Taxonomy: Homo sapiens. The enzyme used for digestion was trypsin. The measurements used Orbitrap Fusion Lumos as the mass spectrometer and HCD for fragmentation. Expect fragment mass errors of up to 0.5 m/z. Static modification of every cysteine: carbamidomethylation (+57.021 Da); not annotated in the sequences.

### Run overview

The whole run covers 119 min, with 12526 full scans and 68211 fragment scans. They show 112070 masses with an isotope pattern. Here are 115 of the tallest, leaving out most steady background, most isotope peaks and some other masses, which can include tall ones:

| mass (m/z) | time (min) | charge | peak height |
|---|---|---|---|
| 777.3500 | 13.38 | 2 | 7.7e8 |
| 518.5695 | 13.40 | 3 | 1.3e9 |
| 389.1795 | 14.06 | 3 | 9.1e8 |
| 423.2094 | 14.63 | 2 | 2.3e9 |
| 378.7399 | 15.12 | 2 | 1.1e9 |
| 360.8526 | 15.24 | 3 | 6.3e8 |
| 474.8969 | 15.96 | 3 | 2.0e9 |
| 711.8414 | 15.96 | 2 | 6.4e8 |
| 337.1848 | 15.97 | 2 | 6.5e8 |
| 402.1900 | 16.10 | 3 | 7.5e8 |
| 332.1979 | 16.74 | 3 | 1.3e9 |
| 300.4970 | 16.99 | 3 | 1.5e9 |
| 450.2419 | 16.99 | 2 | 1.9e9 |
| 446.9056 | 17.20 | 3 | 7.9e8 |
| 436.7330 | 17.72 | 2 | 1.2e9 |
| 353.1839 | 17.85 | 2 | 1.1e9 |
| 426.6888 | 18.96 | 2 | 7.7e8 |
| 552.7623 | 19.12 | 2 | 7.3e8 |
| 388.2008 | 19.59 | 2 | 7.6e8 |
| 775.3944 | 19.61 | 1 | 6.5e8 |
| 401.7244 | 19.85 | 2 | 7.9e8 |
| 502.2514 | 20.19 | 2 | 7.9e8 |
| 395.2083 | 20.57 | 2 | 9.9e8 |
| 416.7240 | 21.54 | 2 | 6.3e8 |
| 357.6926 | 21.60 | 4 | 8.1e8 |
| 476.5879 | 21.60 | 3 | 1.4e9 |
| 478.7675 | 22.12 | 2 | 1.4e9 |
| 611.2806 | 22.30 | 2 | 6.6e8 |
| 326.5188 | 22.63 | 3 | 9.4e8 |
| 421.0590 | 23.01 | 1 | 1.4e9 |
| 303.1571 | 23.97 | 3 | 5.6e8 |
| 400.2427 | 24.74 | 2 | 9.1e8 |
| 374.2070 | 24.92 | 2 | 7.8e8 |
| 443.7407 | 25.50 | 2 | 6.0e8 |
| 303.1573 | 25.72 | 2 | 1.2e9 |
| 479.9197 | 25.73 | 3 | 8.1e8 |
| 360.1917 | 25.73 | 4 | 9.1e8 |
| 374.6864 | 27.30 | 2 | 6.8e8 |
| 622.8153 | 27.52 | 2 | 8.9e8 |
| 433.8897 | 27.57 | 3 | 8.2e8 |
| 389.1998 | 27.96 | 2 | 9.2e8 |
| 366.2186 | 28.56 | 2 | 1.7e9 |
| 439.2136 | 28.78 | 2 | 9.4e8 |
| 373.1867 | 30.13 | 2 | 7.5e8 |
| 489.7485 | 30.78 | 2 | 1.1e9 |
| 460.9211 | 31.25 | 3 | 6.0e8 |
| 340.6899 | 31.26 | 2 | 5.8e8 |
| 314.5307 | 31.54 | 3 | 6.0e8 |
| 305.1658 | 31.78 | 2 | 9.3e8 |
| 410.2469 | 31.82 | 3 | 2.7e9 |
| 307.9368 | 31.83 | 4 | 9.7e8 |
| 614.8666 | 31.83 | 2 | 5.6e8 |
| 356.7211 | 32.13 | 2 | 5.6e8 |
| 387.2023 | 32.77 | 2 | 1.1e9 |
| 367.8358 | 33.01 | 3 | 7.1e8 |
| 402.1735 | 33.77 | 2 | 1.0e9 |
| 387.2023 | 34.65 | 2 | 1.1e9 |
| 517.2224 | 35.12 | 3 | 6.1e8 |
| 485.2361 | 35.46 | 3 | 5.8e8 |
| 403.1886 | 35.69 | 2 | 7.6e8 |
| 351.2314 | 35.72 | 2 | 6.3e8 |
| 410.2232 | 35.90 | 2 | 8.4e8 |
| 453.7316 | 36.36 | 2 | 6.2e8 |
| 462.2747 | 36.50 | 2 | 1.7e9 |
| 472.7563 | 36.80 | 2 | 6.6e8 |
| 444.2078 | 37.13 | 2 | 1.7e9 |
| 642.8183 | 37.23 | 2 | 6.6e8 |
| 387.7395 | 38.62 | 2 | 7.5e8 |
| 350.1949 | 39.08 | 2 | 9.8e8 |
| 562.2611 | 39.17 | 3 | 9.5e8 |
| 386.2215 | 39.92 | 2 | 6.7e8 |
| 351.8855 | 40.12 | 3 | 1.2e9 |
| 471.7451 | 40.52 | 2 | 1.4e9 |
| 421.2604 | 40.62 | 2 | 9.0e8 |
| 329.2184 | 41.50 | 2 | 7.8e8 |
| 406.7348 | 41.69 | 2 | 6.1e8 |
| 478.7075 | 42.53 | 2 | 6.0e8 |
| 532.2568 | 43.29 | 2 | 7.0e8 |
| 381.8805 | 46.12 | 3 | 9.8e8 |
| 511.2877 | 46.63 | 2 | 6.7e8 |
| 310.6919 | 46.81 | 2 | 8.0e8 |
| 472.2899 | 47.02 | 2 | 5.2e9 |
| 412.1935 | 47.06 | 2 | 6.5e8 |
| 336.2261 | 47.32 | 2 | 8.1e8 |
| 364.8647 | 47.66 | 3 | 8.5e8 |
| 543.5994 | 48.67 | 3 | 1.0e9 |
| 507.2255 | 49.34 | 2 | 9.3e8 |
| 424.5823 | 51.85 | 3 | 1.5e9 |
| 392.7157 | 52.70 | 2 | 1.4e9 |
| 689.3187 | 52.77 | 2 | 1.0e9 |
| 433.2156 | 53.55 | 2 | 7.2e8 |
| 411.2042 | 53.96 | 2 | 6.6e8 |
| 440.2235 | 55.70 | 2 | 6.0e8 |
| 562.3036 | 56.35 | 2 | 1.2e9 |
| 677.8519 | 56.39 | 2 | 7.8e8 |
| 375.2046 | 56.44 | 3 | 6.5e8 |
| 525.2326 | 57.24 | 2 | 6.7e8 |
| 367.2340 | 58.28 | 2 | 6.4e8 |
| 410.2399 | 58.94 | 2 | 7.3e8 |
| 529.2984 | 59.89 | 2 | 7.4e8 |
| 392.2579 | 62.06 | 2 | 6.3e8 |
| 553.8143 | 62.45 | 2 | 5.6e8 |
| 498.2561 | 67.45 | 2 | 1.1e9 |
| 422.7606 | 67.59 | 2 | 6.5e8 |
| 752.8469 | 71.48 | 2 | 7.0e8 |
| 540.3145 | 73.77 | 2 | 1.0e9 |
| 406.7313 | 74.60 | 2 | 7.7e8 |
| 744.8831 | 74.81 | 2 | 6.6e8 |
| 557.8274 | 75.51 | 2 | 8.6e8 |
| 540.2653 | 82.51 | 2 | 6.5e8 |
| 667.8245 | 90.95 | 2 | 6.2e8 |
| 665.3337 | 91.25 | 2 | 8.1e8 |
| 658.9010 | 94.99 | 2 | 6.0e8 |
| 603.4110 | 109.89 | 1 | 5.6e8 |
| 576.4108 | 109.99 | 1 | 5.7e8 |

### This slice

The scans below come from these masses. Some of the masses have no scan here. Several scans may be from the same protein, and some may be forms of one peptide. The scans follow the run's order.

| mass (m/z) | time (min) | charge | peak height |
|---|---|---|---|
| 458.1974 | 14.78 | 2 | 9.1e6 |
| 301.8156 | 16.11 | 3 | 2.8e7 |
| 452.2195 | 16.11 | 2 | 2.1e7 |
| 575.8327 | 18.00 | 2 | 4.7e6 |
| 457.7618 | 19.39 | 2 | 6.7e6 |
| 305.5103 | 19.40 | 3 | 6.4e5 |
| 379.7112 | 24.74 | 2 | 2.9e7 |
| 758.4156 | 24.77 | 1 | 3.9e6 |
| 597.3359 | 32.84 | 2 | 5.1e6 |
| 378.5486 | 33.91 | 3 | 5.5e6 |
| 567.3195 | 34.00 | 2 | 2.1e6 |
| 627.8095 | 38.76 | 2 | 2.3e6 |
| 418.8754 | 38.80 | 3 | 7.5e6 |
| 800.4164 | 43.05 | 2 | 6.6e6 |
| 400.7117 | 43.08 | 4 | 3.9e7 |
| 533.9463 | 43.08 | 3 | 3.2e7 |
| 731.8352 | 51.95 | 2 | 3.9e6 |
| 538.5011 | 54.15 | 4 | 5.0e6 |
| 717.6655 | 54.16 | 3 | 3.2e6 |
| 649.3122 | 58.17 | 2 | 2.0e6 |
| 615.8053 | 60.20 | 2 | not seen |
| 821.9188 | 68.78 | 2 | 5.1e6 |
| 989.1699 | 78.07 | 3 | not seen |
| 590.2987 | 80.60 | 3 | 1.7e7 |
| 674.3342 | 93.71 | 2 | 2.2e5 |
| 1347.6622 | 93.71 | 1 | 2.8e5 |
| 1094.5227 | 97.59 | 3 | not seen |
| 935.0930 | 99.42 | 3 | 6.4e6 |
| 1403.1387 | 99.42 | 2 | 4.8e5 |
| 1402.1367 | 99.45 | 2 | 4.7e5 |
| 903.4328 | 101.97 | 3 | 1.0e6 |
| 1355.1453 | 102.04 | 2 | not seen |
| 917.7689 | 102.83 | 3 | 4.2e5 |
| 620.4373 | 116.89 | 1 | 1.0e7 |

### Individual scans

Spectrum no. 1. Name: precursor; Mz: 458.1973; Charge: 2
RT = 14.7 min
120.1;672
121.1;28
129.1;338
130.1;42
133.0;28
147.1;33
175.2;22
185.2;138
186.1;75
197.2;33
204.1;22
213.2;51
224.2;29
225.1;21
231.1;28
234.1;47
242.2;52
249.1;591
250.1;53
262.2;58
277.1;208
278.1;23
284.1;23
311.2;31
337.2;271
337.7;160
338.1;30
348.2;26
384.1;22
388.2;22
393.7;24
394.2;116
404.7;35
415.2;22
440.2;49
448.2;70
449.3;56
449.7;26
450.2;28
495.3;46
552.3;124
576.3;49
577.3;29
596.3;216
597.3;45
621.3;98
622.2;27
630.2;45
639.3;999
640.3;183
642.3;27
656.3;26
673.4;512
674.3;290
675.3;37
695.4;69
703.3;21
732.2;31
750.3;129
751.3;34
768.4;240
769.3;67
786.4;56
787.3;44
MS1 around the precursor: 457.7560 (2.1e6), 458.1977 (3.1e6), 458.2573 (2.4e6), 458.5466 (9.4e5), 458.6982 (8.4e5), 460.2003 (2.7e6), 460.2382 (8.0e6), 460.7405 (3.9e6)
ID: FESGTCSK 0.99
What each peak is:
y1: 147.1
y2: 234.1
y3: 394.2
y4: 495.3
y5: 552.3
y6: 639.3
y7: 768.4
b2: 277.1
b7: 769.3
y1-H2O: 129.1
y6-H2O: 621.3
y7-H2O: 750.3
a2: 249.1
y6+i: 640.3

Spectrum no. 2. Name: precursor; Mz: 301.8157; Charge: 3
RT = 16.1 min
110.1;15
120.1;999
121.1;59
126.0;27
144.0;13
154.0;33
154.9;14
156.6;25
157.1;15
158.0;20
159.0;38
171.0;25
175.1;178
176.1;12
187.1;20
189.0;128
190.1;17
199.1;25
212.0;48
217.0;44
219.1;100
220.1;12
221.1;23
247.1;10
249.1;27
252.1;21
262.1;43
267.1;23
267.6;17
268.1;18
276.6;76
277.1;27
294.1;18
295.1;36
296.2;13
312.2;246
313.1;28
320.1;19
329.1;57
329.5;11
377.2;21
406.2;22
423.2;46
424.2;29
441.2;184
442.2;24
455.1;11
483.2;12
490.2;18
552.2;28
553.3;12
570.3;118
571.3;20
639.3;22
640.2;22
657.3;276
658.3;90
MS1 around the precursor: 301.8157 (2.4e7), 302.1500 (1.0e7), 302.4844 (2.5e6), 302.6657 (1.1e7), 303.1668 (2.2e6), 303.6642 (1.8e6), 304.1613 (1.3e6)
ID: FVSEEHR 0.98
What each peak is:
y1: 175.1
y2: 312.2
y2²⁺: 156.6
y3: 441.2
y3²⁺: 221.1
y4: 570.3
y5: 657.3
y5²⁺: 329.1
y2-NH3: 295.1
y3-H2O: 423.2
y4-H2O: 552.2
y5-H2O: 639.3
y5-NH3: 640.2
a2: 219.1
Imm-F: 120.1
y3+i: 442.2
y4-H2O+i: 553.3
y4+i: 571.3
y5+i: 658.3

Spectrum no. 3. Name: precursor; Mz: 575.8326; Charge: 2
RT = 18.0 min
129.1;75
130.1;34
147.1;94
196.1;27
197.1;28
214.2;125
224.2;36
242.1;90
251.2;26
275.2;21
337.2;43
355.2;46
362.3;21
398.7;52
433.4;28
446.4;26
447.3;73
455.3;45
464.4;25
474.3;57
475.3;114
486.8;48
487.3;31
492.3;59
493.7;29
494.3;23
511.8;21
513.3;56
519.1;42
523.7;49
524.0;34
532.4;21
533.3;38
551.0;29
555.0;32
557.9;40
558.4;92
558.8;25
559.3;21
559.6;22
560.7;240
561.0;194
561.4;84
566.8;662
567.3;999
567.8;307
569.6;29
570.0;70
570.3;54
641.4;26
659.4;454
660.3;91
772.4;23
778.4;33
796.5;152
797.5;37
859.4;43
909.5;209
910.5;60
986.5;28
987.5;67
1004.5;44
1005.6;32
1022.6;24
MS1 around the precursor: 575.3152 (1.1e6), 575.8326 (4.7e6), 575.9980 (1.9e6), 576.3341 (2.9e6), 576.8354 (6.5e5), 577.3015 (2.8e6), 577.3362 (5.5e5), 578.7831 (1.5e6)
ID: QILHPEASKK 0.99
What each peak is:
y1: 147.1
y2: 275.2
y3: 362.3
y4: 433.4
y6: 659.4
y7: 796.5
y7²⁺: 398.7
y8: 909.5
y8²⁺: 455.3
y9: 1022.6
y9²⁺: 511.8
b2: 242.1
b3: 355.2
b4: 492.3
b9: 1004.5
y1-H2O: 129.1
y6-H2O: 641.4
y7-H2O: 778.4
b2-H2O: 224.2
b3-H2O: 337.2
b4-H2O: 474.3
b4-NH3: 475.3
b7-NH3: 772.4
b8-NH3: 859.4
b9-H2O: 986.5
b9-NH3: 987.5
a2: 214.2
a5: 561.4
prec-H2O²⁺: 567.3
y6+i: 660.3
y7+i: 797.5
y8+i: 910.5

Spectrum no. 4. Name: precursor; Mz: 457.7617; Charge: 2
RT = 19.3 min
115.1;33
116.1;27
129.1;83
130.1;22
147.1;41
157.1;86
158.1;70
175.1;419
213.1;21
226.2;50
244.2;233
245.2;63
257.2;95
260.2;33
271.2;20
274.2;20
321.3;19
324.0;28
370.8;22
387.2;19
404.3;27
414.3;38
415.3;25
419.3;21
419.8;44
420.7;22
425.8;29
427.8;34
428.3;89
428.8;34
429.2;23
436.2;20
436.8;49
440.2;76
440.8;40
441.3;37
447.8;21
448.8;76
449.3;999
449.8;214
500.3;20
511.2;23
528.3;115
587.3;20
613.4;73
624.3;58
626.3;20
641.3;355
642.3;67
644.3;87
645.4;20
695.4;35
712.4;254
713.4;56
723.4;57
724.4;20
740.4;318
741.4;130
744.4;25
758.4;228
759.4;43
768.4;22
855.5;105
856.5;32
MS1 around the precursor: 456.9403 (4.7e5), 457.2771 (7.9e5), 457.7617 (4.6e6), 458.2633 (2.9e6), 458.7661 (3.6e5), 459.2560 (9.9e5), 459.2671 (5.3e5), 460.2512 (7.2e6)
ID: RNGEALVR 0.99
What each peak is:
y1: 175.1
y2: 274.2
y3: 387.2
y5: 587.3
y6: 644.3
y7: 758.4
b2: 271.2
b5: 528.3
b6: 641.3
b7: 740.4
y1-H2O: 157.1
y2-NH3: 257.2
b4-NH3: 440.2
b5-NH3: 511.2
b6-NH3: 624.3
b7-NH3: 723.4
a1: 129.1
a6: 613.4
a7: 712.4
prec-H2O²⁺: 448.8
b6+i: 642.3
y6+i: 645.4
b7-NH3+i: 724.4
y7+i: 759.4

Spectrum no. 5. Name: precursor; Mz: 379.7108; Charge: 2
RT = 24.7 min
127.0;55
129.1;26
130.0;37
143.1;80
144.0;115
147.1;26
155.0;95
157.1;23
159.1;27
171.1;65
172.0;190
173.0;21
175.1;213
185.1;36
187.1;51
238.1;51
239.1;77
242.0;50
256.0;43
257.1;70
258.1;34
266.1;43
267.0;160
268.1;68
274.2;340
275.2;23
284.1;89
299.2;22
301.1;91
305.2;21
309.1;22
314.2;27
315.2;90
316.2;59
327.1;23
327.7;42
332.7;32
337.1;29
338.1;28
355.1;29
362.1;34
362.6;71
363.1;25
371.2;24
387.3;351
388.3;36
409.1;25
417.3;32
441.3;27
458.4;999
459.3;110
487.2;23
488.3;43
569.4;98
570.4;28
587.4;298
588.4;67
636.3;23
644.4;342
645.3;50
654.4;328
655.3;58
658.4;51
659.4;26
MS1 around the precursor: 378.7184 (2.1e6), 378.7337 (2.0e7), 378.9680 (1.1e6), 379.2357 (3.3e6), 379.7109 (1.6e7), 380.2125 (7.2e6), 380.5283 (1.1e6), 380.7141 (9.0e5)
Compared with scan 4, this peptide measures about 156.10 Da lighter. The peaks in common include that scan's y1, y2, y3, y5 and y6.
ID: NGEALVR 0.99
What each peak is:
y1: 175.1
y2: 274.2
y3: 387.3
y4: 458.4
y5: 587.4
y6: 644.4
b2: 172.0
b3: 301.1
y1-H2O: 157.1
y4-NH3: 441.3
y5-H2O: 569.4
b2-NH3: 155.0
b3-NH3: 284.1
b4-NH3: 355.1
a2: 144.0
y3+i: 388.3
y4+i: 459.3
y5+i: 588.4
y6+i: 645.3

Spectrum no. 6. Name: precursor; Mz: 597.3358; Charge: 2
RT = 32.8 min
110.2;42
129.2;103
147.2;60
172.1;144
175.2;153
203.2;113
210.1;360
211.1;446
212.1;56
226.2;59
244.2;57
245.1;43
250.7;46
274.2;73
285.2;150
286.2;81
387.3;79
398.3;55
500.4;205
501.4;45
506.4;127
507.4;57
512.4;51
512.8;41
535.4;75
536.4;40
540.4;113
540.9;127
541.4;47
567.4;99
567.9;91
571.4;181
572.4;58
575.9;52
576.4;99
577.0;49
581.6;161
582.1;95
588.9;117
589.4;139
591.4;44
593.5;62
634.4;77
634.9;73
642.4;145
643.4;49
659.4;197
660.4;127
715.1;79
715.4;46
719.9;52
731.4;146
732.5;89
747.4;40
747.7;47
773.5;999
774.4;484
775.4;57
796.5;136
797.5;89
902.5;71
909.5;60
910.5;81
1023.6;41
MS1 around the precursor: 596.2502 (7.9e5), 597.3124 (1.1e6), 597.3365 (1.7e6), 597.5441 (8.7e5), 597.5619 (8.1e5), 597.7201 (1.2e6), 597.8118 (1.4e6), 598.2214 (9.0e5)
ID: [Carbamyl]-QILHPEASKK 0.40; alternatively anything else 0.60
What each peak is:
y1: 147.2
y6: 659.4
y7: 796.5
y8: 909.5
b1: 172.1
b2: 285.2
b3: 398.3
b4: 535.4
y1-H2O: 129.2
y6-NH3: 642.4
b8-NH3: 902.5
Imm-H: 110.2
y6-NH3+i: 643.4
y7+i: 797.5

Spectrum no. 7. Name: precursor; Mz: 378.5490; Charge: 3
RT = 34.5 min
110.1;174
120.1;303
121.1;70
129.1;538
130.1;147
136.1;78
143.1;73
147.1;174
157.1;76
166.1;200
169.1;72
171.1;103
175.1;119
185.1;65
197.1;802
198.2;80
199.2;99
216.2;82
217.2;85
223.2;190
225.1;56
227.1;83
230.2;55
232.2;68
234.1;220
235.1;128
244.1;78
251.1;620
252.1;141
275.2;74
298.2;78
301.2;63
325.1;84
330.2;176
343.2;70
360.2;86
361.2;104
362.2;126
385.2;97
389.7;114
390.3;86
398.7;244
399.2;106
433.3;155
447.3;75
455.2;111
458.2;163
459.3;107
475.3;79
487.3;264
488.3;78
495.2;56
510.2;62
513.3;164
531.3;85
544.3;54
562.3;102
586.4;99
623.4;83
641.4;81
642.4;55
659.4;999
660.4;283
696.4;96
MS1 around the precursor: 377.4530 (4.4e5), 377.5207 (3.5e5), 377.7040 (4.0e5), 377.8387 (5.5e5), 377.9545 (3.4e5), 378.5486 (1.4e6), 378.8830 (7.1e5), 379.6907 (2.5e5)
Relative to scan 3, the neutral mass is about 17.03 Da lighter. The peaks in common include scan 3's y1, y2, y3, y4, y6, y7²⁺ and y8²⁺. Moved by the same mass: scan 3's b2 to 225.1, b4 to 475.3.
ID: [Gln->pyro-Glu]-QILHPEASKK 0.99
What each peak is:
y1: 147.1
y2: 275.2
y3: 362.2
y4: 433.3
y5: 562.3
y6: 659.4
y7²⁺: 398.7
y8²⁺: 455.2
b2: 225.1
b4: 475.3
y1-H2O: 129.1
b4-NH3: 458.2
a2: 197.1
y6²⁺ or b9³⁺: 330.2
Imm-H: 110.1
y6+i: 660.4

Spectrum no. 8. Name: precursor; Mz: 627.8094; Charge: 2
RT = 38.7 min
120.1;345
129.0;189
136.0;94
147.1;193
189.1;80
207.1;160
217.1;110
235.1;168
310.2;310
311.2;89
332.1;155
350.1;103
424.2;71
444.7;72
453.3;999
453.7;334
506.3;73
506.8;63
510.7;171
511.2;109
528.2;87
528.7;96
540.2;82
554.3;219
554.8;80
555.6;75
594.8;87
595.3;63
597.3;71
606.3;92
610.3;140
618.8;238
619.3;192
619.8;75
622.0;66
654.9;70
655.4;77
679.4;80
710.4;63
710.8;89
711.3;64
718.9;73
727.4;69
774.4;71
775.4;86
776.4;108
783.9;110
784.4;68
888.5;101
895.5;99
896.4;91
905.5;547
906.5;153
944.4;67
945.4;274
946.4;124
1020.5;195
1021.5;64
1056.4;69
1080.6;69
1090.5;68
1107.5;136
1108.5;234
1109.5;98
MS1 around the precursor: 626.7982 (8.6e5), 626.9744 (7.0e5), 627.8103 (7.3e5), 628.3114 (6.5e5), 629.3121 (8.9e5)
ID: FSDPERVNYK 0.99
What each peak is:
y1: 147.1
y2: 310.2
y3: 424.2
y5: 679.4
y7: 905.5
y7²⁺: 453.3
y8: 1020.5
y8²⁺: 510.7
y9: 1107.5
y9²⁺: 554.3
b2: 235.1
b3: 350.1
b8: 945.4
b9: 1108.5
y1-H2O: 129.0
y4-NH3: 506.3
y7-NH3: 888.5
b2-H2O: 217.1
b3-H2O: 332.1
a2: 207.1
a9: 1080.6
prec-H2O²⁺: 618.8
Imm-Y: 136.0
y7+i: 906.5
b8+i: 946.4
y8+i: 1021.5
b9+i: 1109.5

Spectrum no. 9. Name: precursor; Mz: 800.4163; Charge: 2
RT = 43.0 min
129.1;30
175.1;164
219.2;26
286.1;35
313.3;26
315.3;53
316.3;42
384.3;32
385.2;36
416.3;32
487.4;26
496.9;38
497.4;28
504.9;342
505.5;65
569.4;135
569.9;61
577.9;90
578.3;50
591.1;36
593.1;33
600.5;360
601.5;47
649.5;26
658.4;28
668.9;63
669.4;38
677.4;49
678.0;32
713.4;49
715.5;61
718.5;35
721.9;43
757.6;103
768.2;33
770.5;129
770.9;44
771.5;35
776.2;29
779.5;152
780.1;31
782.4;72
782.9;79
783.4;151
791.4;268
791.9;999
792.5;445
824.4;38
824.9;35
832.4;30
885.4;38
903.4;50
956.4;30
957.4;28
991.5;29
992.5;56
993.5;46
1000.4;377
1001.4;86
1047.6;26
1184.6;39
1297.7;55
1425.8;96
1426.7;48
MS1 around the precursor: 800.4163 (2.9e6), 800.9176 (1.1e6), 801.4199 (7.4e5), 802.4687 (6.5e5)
Against scan 2, the neutral mass is about 696.39 Da heavier. Shared peaks include that scan's y1. Shifted by that mass, divided by the ion's charge: scan 2's y2²⁺ to 504.9 (y8²⁺ here), y3²⁺ to 569.4 (y9²⁺ here), y5²⁺ to 677.4 (y11²⁺ here).
ID: FVSEEHRDLALQR 0.99
What each peak is:
y1: 175.1
y3: 416.3
y4: 487.4
y5: 600.5
y6: 715.5
y8²⁺: 504.9
y9²⁺: 569.4
y11²⁺: 677.4
b7: 885.4
b8: 1000.4
b10: 1184.6
b11: 1297.7
b12: 1425.8
y2-NH3: 286.1
y8-NH3: 991.5
a2: 219.2
prec-H2O²⁺: 791.4
y5+i: 601.5
b8+i: 1001.4
b12+i: 1426.7

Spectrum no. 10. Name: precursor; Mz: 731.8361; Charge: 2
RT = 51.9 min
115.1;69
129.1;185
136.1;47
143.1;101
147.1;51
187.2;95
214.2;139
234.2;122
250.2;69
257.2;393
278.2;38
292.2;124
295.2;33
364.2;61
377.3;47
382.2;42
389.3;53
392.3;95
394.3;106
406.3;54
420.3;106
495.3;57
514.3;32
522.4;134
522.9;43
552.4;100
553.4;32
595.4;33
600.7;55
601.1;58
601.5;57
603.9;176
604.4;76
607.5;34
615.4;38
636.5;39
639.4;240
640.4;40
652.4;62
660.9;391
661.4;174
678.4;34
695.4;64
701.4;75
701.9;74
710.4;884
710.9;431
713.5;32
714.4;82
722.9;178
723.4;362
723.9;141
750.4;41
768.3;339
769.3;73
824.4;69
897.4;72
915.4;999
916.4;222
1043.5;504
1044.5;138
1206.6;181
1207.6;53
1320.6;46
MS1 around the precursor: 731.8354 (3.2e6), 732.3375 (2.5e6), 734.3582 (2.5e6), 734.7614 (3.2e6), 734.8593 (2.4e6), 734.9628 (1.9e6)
Against scan 1, the neutral mass is about 547.28 Da heavier. The peaks in common include that scan's y1, y2, y3, y4, y5, y6 and y7. Shifted by that mass: that scan's b2 to 824.4 (b6 here).
ID: [Carbamyl]-VNYKFESGTCSK 0.90
What each peak is:
y1: 147.1
y2: 234.2
y3: 394.3
y4: 495.3
y5: 552.4
y6: 639.4
y7: 768.3
y8: 915.4
y9: 1043.5
y9²⁺: 522.4
y10: 1206.6
y10²⁺: 603.9
y11: 1320.6
y11²⁺: 660.9
b1: 143.1
b2: 257.2
b3: 420.3
b5: 695.4
b6: 824.4
y1-H2O: 129.1
y3-NH3: 377.3
y7-H2O: 750.4
y8-H2O: 897.4
b5-NH3: 678.4
a1: 115.1
a3: 392.3
prec-H2O²⁺: 722.9
Imm-Y: 136.1
y5+i: 553.4
y6+i: 640.4
y7+i: 769.3
y8+i: 916.4
y9+i: 1044.5
y10+i: 1207.6

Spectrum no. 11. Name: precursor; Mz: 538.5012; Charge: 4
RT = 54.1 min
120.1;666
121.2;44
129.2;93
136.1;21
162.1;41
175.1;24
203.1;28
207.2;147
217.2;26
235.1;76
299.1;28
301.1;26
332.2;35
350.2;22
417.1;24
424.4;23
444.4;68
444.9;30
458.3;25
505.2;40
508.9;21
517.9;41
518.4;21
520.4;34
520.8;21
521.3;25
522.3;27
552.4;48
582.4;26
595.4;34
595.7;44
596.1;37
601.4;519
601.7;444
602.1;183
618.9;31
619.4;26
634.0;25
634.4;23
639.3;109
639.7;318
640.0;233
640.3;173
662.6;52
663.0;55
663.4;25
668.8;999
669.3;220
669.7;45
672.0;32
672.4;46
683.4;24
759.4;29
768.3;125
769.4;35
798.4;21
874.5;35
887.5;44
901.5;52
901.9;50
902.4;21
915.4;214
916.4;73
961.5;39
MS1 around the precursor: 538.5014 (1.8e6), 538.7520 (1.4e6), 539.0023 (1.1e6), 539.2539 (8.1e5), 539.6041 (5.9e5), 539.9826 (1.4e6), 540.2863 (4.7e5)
Against scan 8, this peptide measures about 896.37 Da heavier. Recurring here: scan 8's b2 and b3. Shifted by that mass, divided by the ion's charge: scan 8's y7²⁺ to 901.5 (y15²⁺ here).
ID: FSDPERVNYKFESGTCSK 0.99
What each peak is:
y5: 552.4
y6: 639.3
y7: 768.3
y8: 915.4
y9²⁺: 522.3
y15²⁺: 901.5
y15³⁺: 601.4
y16³⁺: 639.7
y17³⁺: 668.8
b2: 235.1
b3: 350.2
b10²⁺: 618.9
y1-H2O: 129.2
a2: 207.2
Imm-F: 120.1
Imm-Y: 136.1
y7+i: 769.4
y8+i: 916.4

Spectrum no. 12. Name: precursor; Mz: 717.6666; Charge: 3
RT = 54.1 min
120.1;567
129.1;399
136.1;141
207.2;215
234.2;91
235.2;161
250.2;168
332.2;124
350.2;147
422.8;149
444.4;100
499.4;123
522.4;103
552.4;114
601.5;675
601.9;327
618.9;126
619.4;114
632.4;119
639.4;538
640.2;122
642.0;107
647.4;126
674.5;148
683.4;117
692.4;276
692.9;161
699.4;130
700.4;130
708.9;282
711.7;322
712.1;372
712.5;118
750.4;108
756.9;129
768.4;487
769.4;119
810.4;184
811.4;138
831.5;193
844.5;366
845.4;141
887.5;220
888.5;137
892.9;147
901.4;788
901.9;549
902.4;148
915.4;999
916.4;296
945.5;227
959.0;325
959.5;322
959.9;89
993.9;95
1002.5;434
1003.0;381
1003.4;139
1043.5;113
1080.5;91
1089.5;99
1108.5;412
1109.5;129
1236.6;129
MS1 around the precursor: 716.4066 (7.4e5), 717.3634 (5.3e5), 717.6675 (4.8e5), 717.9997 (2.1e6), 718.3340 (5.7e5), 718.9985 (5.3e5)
The same neutral mass as scan 11, at another charge and at about the same time. Recurring here: that scan's b10²⁺, y5, y6, y7, y8, y9²⁺, y15²⁺ and y15³⁺.
ID: FSDPERVNYKFESGTCSK 0.99
What each peak is:
y2: 234.2
y5: 552.4
y6: 639.4
y7: 768.4
y8: 915.4
y9: 1043.5
y9²⁺: 522.4
y15²⁺: 901.4
y15³⁺: 601.5
y16²⁺: 959.0
y17²⁺: 1002.5
b2: 235.2
b3: 350.2
b7: 831.5
b8: 945.5
b9: 1108.5
b10: 1236.6
b10²⁺: 618.9
b11²⁺: 692.4
b12²⁺: 756.9
y1-H2O: 129.1
y7-H2O: 750.4
b3-H2O: 332.2
b11-H2O²⁺: 683.4
a2: 207.2
prec-H2O³⁺: 712.1
Imm-F: 120.1
Imm-Y: 136.1
y7+i: 769.4
y8+i: 916.4
b9+i: 1109.5

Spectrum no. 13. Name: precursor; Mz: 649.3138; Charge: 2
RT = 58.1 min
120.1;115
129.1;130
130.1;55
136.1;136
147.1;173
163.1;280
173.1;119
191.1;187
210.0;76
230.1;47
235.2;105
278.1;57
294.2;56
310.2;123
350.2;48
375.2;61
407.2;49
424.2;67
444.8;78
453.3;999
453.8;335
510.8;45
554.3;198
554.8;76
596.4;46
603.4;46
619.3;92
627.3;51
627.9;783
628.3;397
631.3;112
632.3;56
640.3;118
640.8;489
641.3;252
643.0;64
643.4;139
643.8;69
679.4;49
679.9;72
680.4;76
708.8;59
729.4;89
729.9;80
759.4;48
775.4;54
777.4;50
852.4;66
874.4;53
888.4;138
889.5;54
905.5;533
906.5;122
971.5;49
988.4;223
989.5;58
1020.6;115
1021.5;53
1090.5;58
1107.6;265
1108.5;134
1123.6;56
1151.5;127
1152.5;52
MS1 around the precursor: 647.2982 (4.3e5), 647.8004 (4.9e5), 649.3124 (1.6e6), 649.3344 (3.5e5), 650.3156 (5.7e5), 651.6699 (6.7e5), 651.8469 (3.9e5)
Compared with scan 8, this peptide measures about 43.01 Da heavier. Shared peaks include scan 8's y3, y5, y7, y7²⁺, y8, y8²⁺, y9 and y9²⁺. Shifted by that mass: that scan's b2 to 278.1, b8 to 988.4, b9 to 1151.5.
ID: [Carbamyl]-FSDPERVNYK 0.85; alternatively anything else 0.15
What each peak is:
y1: 147.1
y2: 310.2
y3: 424.2
y5: 679.4
y7: 905.5
y7²⁺: 453.3
y8: 1020.6
y8²⁺: 510.8
y9: 1107.6
y9²⁺: 554.3
b1: 191.1
b2: 278.1
b5: 619.3
b6: 775.4
b7: 874.4
b8: 988.4
b9: 1151.5
y1-H2O: 129.1
y3-NH3: 407.2
y7-NH3: 888.4
y9-NH3: 1090.5
b3-H2O: 375.2
b8-NH3: 971.5
a1: 163.1
a9: 1123.6
prec-H2O²⁺: 640.3
Imm-F: 120.1
Imm-Y: 136.1
y7-NH3+i: 889.5
y7+i: 906.5
b8+i: 989.5
y8+i: 1021.5
y9+i: 1108.5
b9+i: 1152.5

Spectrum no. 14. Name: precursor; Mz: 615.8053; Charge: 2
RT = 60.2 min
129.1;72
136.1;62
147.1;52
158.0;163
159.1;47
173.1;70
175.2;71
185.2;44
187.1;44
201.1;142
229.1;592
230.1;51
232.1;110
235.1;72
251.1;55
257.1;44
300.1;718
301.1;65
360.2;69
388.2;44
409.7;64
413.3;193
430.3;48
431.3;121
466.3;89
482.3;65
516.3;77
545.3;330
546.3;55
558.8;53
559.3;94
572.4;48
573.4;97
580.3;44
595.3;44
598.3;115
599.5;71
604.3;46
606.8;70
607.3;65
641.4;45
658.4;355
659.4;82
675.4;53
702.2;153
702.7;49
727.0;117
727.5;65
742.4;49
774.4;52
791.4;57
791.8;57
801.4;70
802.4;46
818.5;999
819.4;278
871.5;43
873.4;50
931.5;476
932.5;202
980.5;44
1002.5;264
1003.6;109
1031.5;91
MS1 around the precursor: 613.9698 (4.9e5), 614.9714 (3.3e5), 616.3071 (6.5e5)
ID: [Carbamyl]-GGAALCLNAQGR 0.90
What each peak is:
y1: 175.2
y2: 232.1
y3: 360.2
y4: 431.3
y5: 545.3
y6: 658.4
y7: 818.5
y7²⁺: 409.7
y8: 931.5
y8²⁺: 466.3
y9: 1002.5
b2: 158.0
b3: 229.1
b4: 300.1
b5: 413.3
b6: 573.4
b9: 871.5
y6-NH3: 641.4
y7-NH3: 801.4
a3: 201.1
prec-H2O²⁺: 606.8
y5+i: 546.3
y6+i: 659.4
y7-NH3+i: 802.4
y7+i: 819.4
y8+i: 932.5
y9+i: 1003.6

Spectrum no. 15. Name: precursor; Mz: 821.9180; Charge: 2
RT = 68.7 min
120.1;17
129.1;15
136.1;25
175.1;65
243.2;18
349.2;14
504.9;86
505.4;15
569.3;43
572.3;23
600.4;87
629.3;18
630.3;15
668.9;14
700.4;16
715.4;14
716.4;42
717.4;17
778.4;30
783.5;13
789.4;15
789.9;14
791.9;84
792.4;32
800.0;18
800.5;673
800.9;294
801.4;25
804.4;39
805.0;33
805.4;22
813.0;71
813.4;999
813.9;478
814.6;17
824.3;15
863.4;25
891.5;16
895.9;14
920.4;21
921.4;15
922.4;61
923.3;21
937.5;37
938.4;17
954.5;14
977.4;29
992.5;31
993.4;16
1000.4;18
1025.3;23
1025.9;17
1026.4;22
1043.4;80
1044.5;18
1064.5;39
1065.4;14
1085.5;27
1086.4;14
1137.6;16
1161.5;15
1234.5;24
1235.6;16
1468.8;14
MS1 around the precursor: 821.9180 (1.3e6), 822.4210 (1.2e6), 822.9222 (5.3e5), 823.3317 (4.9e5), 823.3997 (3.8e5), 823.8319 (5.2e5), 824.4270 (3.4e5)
ID: [Carbamyl]-FVSEEHRDLALQR 0.35; alternatively anything else 0.65
What each peak is:
y1: 175.1
y5: 600.4
y8²⁺: 504.9
y9²⁺: 569.3
b8: 1043.4
b8-H2O: 1025.3
prec-H2O²⁺: 813.0
b8+i: 1044.5

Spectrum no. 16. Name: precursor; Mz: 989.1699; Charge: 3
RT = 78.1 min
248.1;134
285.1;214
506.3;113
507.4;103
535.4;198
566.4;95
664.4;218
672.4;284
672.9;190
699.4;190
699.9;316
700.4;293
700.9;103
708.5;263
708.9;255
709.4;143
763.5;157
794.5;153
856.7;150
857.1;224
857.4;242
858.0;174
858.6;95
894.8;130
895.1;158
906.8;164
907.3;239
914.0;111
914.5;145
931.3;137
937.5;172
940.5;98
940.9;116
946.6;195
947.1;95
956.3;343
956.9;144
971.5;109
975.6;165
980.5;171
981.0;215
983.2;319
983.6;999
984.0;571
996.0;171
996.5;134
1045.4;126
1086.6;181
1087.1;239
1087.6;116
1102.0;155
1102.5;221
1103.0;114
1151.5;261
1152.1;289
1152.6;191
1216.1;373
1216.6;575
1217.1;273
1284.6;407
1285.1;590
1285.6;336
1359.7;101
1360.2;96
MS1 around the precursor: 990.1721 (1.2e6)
ID: VGQLHEVLVRPDQLELTEDCKEETK 0.99
What each peak is:
y2: 248.1
y4: 506.3
y6: 794.5
y16²⁺: 996.0
y17²⁺: 1045.4
y18²⁺: 1102.5
y19²⁺: 1152.1
y20²⁺: 1216.6
y21²⁺: 1285.1
y22³⁺: 894.8
y24³⁺: 956.3
b3: 285.1
b5: 535.4
b6: 664.4
b7: 763.5
b9: 975.6
b12²⁺: 672.4
b15²⁺: 857.4
b16²⁺: 914.0
b19²⁺: 1087.1
b23²⁺: 1359.7
prec-H2O³⁺: 983.6

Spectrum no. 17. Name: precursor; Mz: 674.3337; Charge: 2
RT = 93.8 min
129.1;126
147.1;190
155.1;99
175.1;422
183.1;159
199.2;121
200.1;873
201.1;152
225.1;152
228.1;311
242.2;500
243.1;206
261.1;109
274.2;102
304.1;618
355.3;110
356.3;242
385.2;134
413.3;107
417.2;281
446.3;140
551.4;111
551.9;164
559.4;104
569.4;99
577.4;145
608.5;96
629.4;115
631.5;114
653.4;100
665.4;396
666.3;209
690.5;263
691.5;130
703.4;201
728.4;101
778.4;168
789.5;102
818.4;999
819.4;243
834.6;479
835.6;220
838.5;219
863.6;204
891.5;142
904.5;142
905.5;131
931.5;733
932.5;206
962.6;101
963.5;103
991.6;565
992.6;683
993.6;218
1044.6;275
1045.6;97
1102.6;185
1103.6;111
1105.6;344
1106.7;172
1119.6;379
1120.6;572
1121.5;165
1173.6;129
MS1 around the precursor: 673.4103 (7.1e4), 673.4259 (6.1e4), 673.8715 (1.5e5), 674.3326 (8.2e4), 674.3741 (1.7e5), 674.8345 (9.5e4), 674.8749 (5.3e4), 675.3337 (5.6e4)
ID: [Carbamyl]-MELIDDNTVVR 0.85; alternatively anything else 0.15
What each peak is:
y2: 274.2
y6: 703.4
y7: 818.4
y8: 931.5
y9: 1044.6
b2: 304.1
b3: 417.2
y3-H2O: 355.3
y3-NH3: 356.3
a1: 147.1
y1 or b1: 175.1
y10 or b10: 1173.6
prec-H2O²⁺: 665.4
y7+i: 819.4
y8+i: 932.5
y9+i: 1045.6

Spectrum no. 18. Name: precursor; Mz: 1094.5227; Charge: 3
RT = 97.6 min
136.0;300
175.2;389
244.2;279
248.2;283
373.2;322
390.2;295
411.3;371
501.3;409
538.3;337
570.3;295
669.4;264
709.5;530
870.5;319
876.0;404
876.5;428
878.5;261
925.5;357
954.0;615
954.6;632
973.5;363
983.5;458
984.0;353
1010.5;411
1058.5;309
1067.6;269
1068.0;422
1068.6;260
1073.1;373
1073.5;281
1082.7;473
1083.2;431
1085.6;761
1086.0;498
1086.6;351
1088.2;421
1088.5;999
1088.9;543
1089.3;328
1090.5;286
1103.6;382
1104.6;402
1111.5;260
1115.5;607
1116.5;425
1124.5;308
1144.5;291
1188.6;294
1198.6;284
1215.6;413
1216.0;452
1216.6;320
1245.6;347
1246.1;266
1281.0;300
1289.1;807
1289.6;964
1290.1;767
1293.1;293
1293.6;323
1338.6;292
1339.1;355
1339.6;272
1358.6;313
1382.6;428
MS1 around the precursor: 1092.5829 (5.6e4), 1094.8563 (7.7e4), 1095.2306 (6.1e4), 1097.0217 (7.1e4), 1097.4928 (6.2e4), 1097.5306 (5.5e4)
ID: QFNQSVSNELNIGVGTSFCLCTDGQLHVR with an M+1 precursor 0.85; alternatively QFNQSVSNELN[Deamidated]IGVGTSFCLCTDGQLHVR 0.10
The 1 Da shift has two readings: isotope or deamidation.
What each peak is, assuming the first:
y1: 175.2
y3: 411.3
y6: 709.5
y8: 925.5
y9: 1085.6
y10: 1198.6
y11: 1358.6
y15²⁺: 876.0
y17²⁺: 954.0
y18²⁺: 1010.5
y20²⁺: 1124.5
y21²⁺: 1188.6
y22²⁺: 1245.6
y23²⁺: 1289.6
y24²⁺: 1339.1
y25²⁺: 1382.6
b3: 390.2
a2: 248.2
y19²⁺ or y9-H2O: 1067.6
prec-H2O³⁺: 1088.5

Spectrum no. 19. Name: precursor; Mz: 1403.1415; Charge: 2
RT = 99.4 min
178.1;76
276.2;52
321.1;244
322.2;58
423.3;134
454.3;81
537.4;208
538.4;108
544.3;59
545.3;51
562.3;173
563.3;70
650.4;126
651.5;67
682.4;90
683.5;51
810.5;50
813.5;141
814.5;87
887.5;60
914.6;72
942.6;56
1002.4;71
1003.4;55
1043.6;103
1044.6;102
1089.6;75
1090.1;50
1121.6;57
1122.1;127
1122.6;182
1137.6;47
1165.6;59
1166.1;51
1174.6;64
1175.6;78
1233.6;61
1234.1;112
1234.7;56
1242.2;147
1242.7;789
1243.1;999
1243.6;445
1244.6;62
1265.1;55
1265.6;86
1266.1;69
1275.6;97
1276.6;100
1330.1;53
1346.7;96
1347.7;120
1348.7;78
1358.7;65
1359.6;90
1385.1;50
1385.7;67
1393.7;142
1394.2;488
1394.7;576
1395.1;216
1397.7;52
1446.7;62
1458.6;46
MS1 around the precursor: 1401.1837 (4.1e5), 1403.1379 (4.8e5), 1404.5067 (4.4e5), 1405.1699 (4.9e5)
ID: CCPGSPDIDKLDVATMTEYLNFEK with an M+2 precursor 0.99
What each peak is:
y2: 276.2
y3: 423.3
y4: 537.4
y5: 650.4
y6: 813.5
y7: 942.6
y8: 1043.6
y9: 1174.6
y10: 1275.6
y11: 1346.7
y19²⁺: 1121.6
y22²⁺: 1242.2
b2: 321.1
b5: 562.3
b8: 887.5
b9: 1002.4
b12: 1358.7
b5-H2O: 544.3
b5+i: 563.3
y5+i: 651.5
y6+i: 814.5
b9+i: 1003.4

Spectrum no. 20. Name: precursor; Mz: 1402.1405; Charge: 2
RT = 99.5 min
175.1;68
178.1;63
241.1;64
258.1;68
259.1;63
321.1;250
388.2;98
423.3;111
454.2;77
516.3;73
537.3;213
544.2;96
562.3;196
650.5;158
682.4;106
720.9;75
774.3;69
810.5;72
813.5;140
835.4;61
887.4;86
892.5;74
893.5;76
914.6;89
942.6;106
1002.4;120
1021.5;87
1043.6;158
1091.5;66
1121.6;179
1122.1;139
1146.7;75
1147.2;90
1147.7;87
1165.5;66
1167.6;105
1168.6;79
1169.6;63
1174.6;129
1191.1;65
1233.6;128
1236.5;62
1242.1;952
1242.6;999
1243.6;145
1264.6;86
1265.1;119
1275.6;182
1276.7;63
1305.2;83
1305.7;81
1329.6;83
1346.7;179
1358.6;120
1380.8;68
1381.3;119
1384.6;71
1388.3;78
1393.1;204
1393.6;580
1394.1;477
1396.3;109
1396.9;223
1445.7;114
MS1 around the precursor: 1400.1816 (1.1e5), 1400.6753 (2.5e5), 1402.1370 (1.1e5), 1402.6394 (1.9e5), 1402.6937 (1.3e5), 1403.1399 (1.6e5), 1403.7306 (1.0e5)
ID: CCPGSPDIDKLDVATMTEYLNFEK 0.99
What each peak is:
y3: 423.3
y4: 537.3
y5: 650.5
y6: 813.5
y7: 942.6
y8: 1043.6
y9: 1174.6
y10: 1275.6
y11: 1346.7
y12: 1445.7
y19²⁺: 1121.6
y22²⁺: 1242.1
b2: 321.1
b5: 562.3
b7: 774.3
b8: 887.4
b9: 1002.4
b11: 1243.6
b12: 1358.6
b21²⁺: 1191.1
b22²⁺: 1264.6
y2-H2O: 258.1
y11-NH3: 1329.6
y15-H2O²⁺: 892.5
b5-H2O: 544.2
prec-H2O²⁺: 1393.1
prec-NH3²⁺: 1394.1
y10+i: 1276.7

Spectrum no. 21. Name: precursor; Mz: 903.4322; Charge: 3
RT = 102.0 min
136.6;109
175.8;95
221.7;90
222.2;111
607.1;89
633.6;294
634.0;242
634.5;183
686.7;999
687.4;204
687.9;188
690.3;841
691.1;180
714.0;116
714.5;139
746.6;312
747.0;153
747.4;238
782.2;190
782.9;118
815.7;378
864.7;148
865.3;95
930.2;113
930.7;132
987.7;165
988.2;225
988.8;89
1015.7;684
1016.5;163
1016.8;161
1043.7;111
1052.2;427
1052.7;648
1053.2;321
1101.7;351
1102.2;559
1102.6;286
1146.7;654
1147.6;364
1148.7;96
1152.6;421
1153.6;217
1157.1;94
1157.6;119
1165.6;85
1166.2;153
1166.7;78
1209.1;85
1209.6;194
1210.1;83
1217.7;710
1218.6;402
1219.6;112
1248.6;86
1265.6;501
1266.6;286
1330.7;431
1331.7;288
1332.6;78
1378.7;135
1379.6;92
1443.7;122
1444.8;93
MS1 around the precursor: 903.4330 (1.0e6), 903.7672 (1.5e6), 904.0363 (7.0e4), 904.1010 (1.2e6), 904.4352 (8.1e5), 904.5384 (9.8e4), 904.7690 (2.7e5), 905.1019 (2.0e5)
ID: YGASQVEDMGNIILAMISEPYNHR 0.99
What each peak is:
y8: 1015.7
y9: 1146.7
y10: 1217.7
y11: 1330.7
y12: 1443.7
y15²⁺: 864.7
y16²⁺: 930.2
y17²⁺: 987.7
y18²⁺: 1052.2
y19²⁺: 1101.7
y20²⁺: 1165.6
y21²⁺: 1209.1
b11: 1152.6
b12: 1265.6
b12²⁺: 633.6
b13: 1378.7
b13²⁺: 690.3
b14²⁺: 746.6
b15²⁺: 782.2
y8+i: 1016.5
y9+i: 1147.6
b11+i: 1153.6
y10+i: 1218.6
b12+i: 1266.6
y11+i: 1331.7
b13+i: 1379.6
y12+i: 1444.8

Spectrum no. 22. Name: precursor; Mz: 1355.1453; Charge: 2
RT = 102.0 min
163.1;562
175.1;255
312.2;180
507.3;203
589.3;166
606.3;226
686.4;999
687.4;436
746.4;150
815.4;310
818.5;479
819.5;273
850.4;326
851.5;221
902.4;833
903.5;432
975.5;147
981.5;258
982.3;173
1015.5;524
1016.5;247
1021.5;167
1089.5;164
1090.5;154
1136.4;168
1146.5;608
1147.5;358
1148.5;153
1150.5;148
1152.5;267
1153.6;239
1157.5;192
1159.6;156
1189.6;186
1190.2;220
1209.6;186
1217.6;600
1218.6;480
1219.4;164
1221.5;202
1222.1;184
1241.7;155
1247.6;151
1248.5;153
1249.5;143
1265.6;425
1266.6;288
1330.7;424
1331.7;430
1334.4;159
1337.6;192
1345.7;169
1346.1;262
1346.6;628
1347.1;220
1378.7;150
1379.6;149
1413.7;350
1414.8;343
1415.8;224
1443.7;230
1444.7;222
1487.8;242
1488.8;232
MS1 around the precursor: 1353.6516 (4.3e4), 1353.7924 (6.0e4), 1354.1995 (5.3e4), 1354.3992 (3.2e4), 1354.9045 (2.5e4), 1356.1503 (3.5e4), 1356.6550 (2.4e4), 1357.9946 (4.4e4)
ID: YGASQVEDMGNIILAMISEPYNHR with an M+1 precursor 0.98
What each peak is:
y1: 175.1
y2: 312.2
y4: 589.3
y5: 686.4
y6: 815.4
y7: 902.4
y8: 1015.5
y9: 1146.5
y10: 1217.6
y11: 1330.7
y12: 1443.7
y21²⁺: 1209.6
b5: 507.3
b6: 606.3
b8: 850.4
b9: 981.5
b11: 1152.5
b12: 1265.6
b13: 1378.7
b10-NH3: 1021.5
b12-H2O: 1247.6
b12-NH3: 1248.5
prec-H2O²⁺: 1345.7
prec-NH3²⁺: 1346.6
y5+i: 687.4
b8+i: 851.5
y7+i: 903.5
b9+i: 982.3
y8+i: 1016.5
y9+i: 1147.5
b11+i: 1153.6
y10+i: 1218.6
b12-NH3+i: 1249.5
b12+i: 1266.6
y11+i: 1331.7
b13+i: 1379.6
y12+i: 1444.7

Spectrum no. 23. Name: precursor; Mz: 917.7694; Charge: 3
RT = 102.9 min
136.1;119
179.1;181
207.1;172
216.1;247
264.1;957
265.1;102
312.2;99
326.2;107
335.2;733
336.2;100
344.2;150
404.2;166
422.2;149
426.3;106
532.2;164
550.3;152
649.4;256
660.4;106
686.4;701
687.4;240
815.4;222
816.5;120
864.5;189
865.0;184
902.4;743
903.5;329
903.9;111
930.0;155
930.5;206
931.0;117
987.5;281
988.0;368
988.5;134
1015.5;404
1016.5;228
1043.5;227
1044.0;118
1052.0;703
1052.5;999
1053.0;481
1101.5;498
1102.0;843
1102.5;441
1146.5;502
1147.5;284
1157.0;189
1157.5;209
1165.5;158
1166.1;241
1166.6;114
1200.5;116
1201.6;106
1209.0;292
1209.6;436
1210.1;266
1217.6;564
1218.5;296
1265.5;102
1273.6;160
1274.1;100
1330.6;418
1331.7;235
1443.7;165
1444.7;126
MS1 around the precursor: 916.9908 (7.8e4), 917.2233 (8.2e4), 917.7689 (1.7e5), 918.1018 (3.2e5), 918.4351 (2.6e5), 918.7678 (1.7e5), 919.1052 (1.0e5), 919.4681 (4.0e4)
Compared with scan 21, the neutral mass is about 43.01 Da heavier. Shared peaks include that scan's y12, y15²⁺, y16²⁺, y17²⁺, y18²⁺, y19²⁺, y20²⁺ and y21²⁺.
ID: [Carbamyl]-YGASQVEDMGNIILAMISEPYNHR 0.90
What each peak is:
y2: 312.2
y3: 426.3
y5: 686.4
y6: 815.4
y7: 902.4
y8: 1015.5
y9: 1146.5
y10: 1217.6
y11: 1330.6
y12: 1443.7
y15²⁺: 864.5
y16²⁺: 930.0
y17²⁺: 987.5
y18²⁺: 1052.0
y19²⁺: 1102.0
y20²⁺: 1166.1
y21²⁺: 1209.6
y23²⁺: 1273.6
b1: 207.1
b2: 264.1
b3: 335.2
b4: 422.2
b5: 550.3
b6: 649.4
b4-H2O: 404.2
b5-H2O: 532.2
a1: 179.1
Imm-Y: 136.1
y5+i: 687.4
y6+i: 816.5
y7+i: 903.5
y8+i: 1016.5
y9+i: 1147.5
y10+i: 1218.5
y11+i: 1331.7
y12+i: 1444.7

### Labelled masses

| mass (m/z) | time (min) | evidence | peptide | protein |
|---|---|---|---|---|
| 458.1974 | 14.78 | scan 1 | FESGTCSK | ESRP1 |
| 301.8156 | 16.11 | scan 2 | FVSEEHR | ESRP1 |
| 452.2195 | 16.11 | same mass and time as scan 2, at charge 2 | FVSEEHR | ESRP1 |
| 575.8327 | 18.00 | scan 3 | QILHPEASKK | ESRP1 |
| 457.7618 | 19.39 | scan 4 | RNGEALVR | ESRP1 |
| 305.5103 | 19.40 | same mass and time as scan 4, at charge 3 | RNGEALVR | ESRP1 |
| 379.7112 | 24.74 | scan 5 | NGEALVR | ESRP1 |
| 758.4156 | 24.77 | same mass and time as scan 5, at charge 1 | NGEALVR | ESRP1 |
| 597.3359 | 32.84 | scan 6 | [Carbamyl]-QILHPEASKK (only a guess) | ESRP1, if the peptide is right |
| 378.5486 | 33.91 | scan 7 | [Gln->pyro-Glu]-QILHPEASKK | ESRP1 |
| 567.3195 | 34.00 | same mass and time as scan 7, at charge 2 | [Gln->pyro-Glu]-QILHPEASKK | ESRP1 |
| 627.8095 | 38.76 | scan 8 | FSDPERVNYK | ESRP1 |
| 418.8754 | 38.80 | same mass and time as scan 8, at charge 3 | FSDPERVNYK | ESRP1 |
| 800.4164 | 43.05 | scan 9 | FVSEEHRDLALQR | ESRP1 |
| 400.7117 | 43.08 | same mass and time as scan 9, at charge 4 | FVSEEHRDLALQR | ESRP1 |
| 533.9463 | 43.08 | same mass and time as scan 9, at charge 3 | FVSEEHRDLALQR | ESRP1 |
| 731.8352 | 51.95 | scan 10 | [Carbamyl]-VNYKFESGTCSK | ESRP1 |
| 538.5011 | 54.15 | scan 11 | FSDPERVNYKFESGTCSK | ESRP1 |
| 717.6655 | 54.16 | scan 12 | FSDPERVNYKFESGTCSK | ESRP1 |
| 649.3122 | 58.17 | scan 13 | [Carbamyl]-FSDPERVNYK | ESRP1 |
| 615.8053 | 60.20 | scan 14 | [Carbamyl]-GGAALCLNAQGR | ESRP1 |
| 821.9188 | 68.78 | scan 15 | [Carbamyl]-FVSEEHRDLALQR (only a guess) | ESRP1, if the peptide is right |
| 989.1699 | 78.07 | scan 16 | VGQLHEVLVRPDQLELTEDCKEETK | ESRP1 |
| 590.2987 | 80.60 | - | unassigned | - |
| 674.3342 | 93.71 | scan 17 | [Carbamyl]-MELIDDNTVVR | ESRP1 |
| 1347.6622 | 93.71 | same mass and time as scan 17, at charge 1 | [Carbamyl]-MELIDDNTVVR | ESRP1 |
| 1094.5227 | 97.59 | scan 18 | QFNQSVSNELNIGVGTSFCLCTDGQLHVR with an M+1 precursor | ESRP1 |
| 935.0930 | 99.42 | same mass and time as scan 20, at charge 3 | CCPGSPDIDKLDVATMTEYLNFEK | ESRP1 |
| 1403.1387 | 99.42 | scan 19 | CCPGSPDIDKLDVATMTEYLNFEK with an M+2 precursor | ESRP1 |
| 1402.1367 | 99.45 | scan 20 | CCPGSPDIDKLDVATMTEYLNFEK | ESRP1 |
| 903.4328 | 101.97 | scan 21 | YGASQVEDMGNIILAMISEPYNHR | ESRP1 |
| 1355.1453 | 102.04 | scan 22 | YGASQVEDMGNIILAMISEPYNHR with an M+1 precursor | ESRP1 |
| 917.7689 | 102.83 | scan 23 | [Carbamyl]-YGASQVEDMGNIILAMISEPYNHR | ESRP1 |
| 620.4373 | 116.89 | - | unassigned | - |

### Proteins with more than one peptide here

- Scans 1, 2, 3, 4, 5, 7, 8, 9, 10, 11, 12, 13, 14, 16, 17, 18, 19, 20, 21, 22 and 23: 15 peptides of Epithelial splicing regulatory protein 1 (ESRP1, Q6NXG1). These scans cover residues 45-69, 87-125, 146-169, 176-228 and 253-285 of its 681 residues. Scans 6 and 15 may belong here too.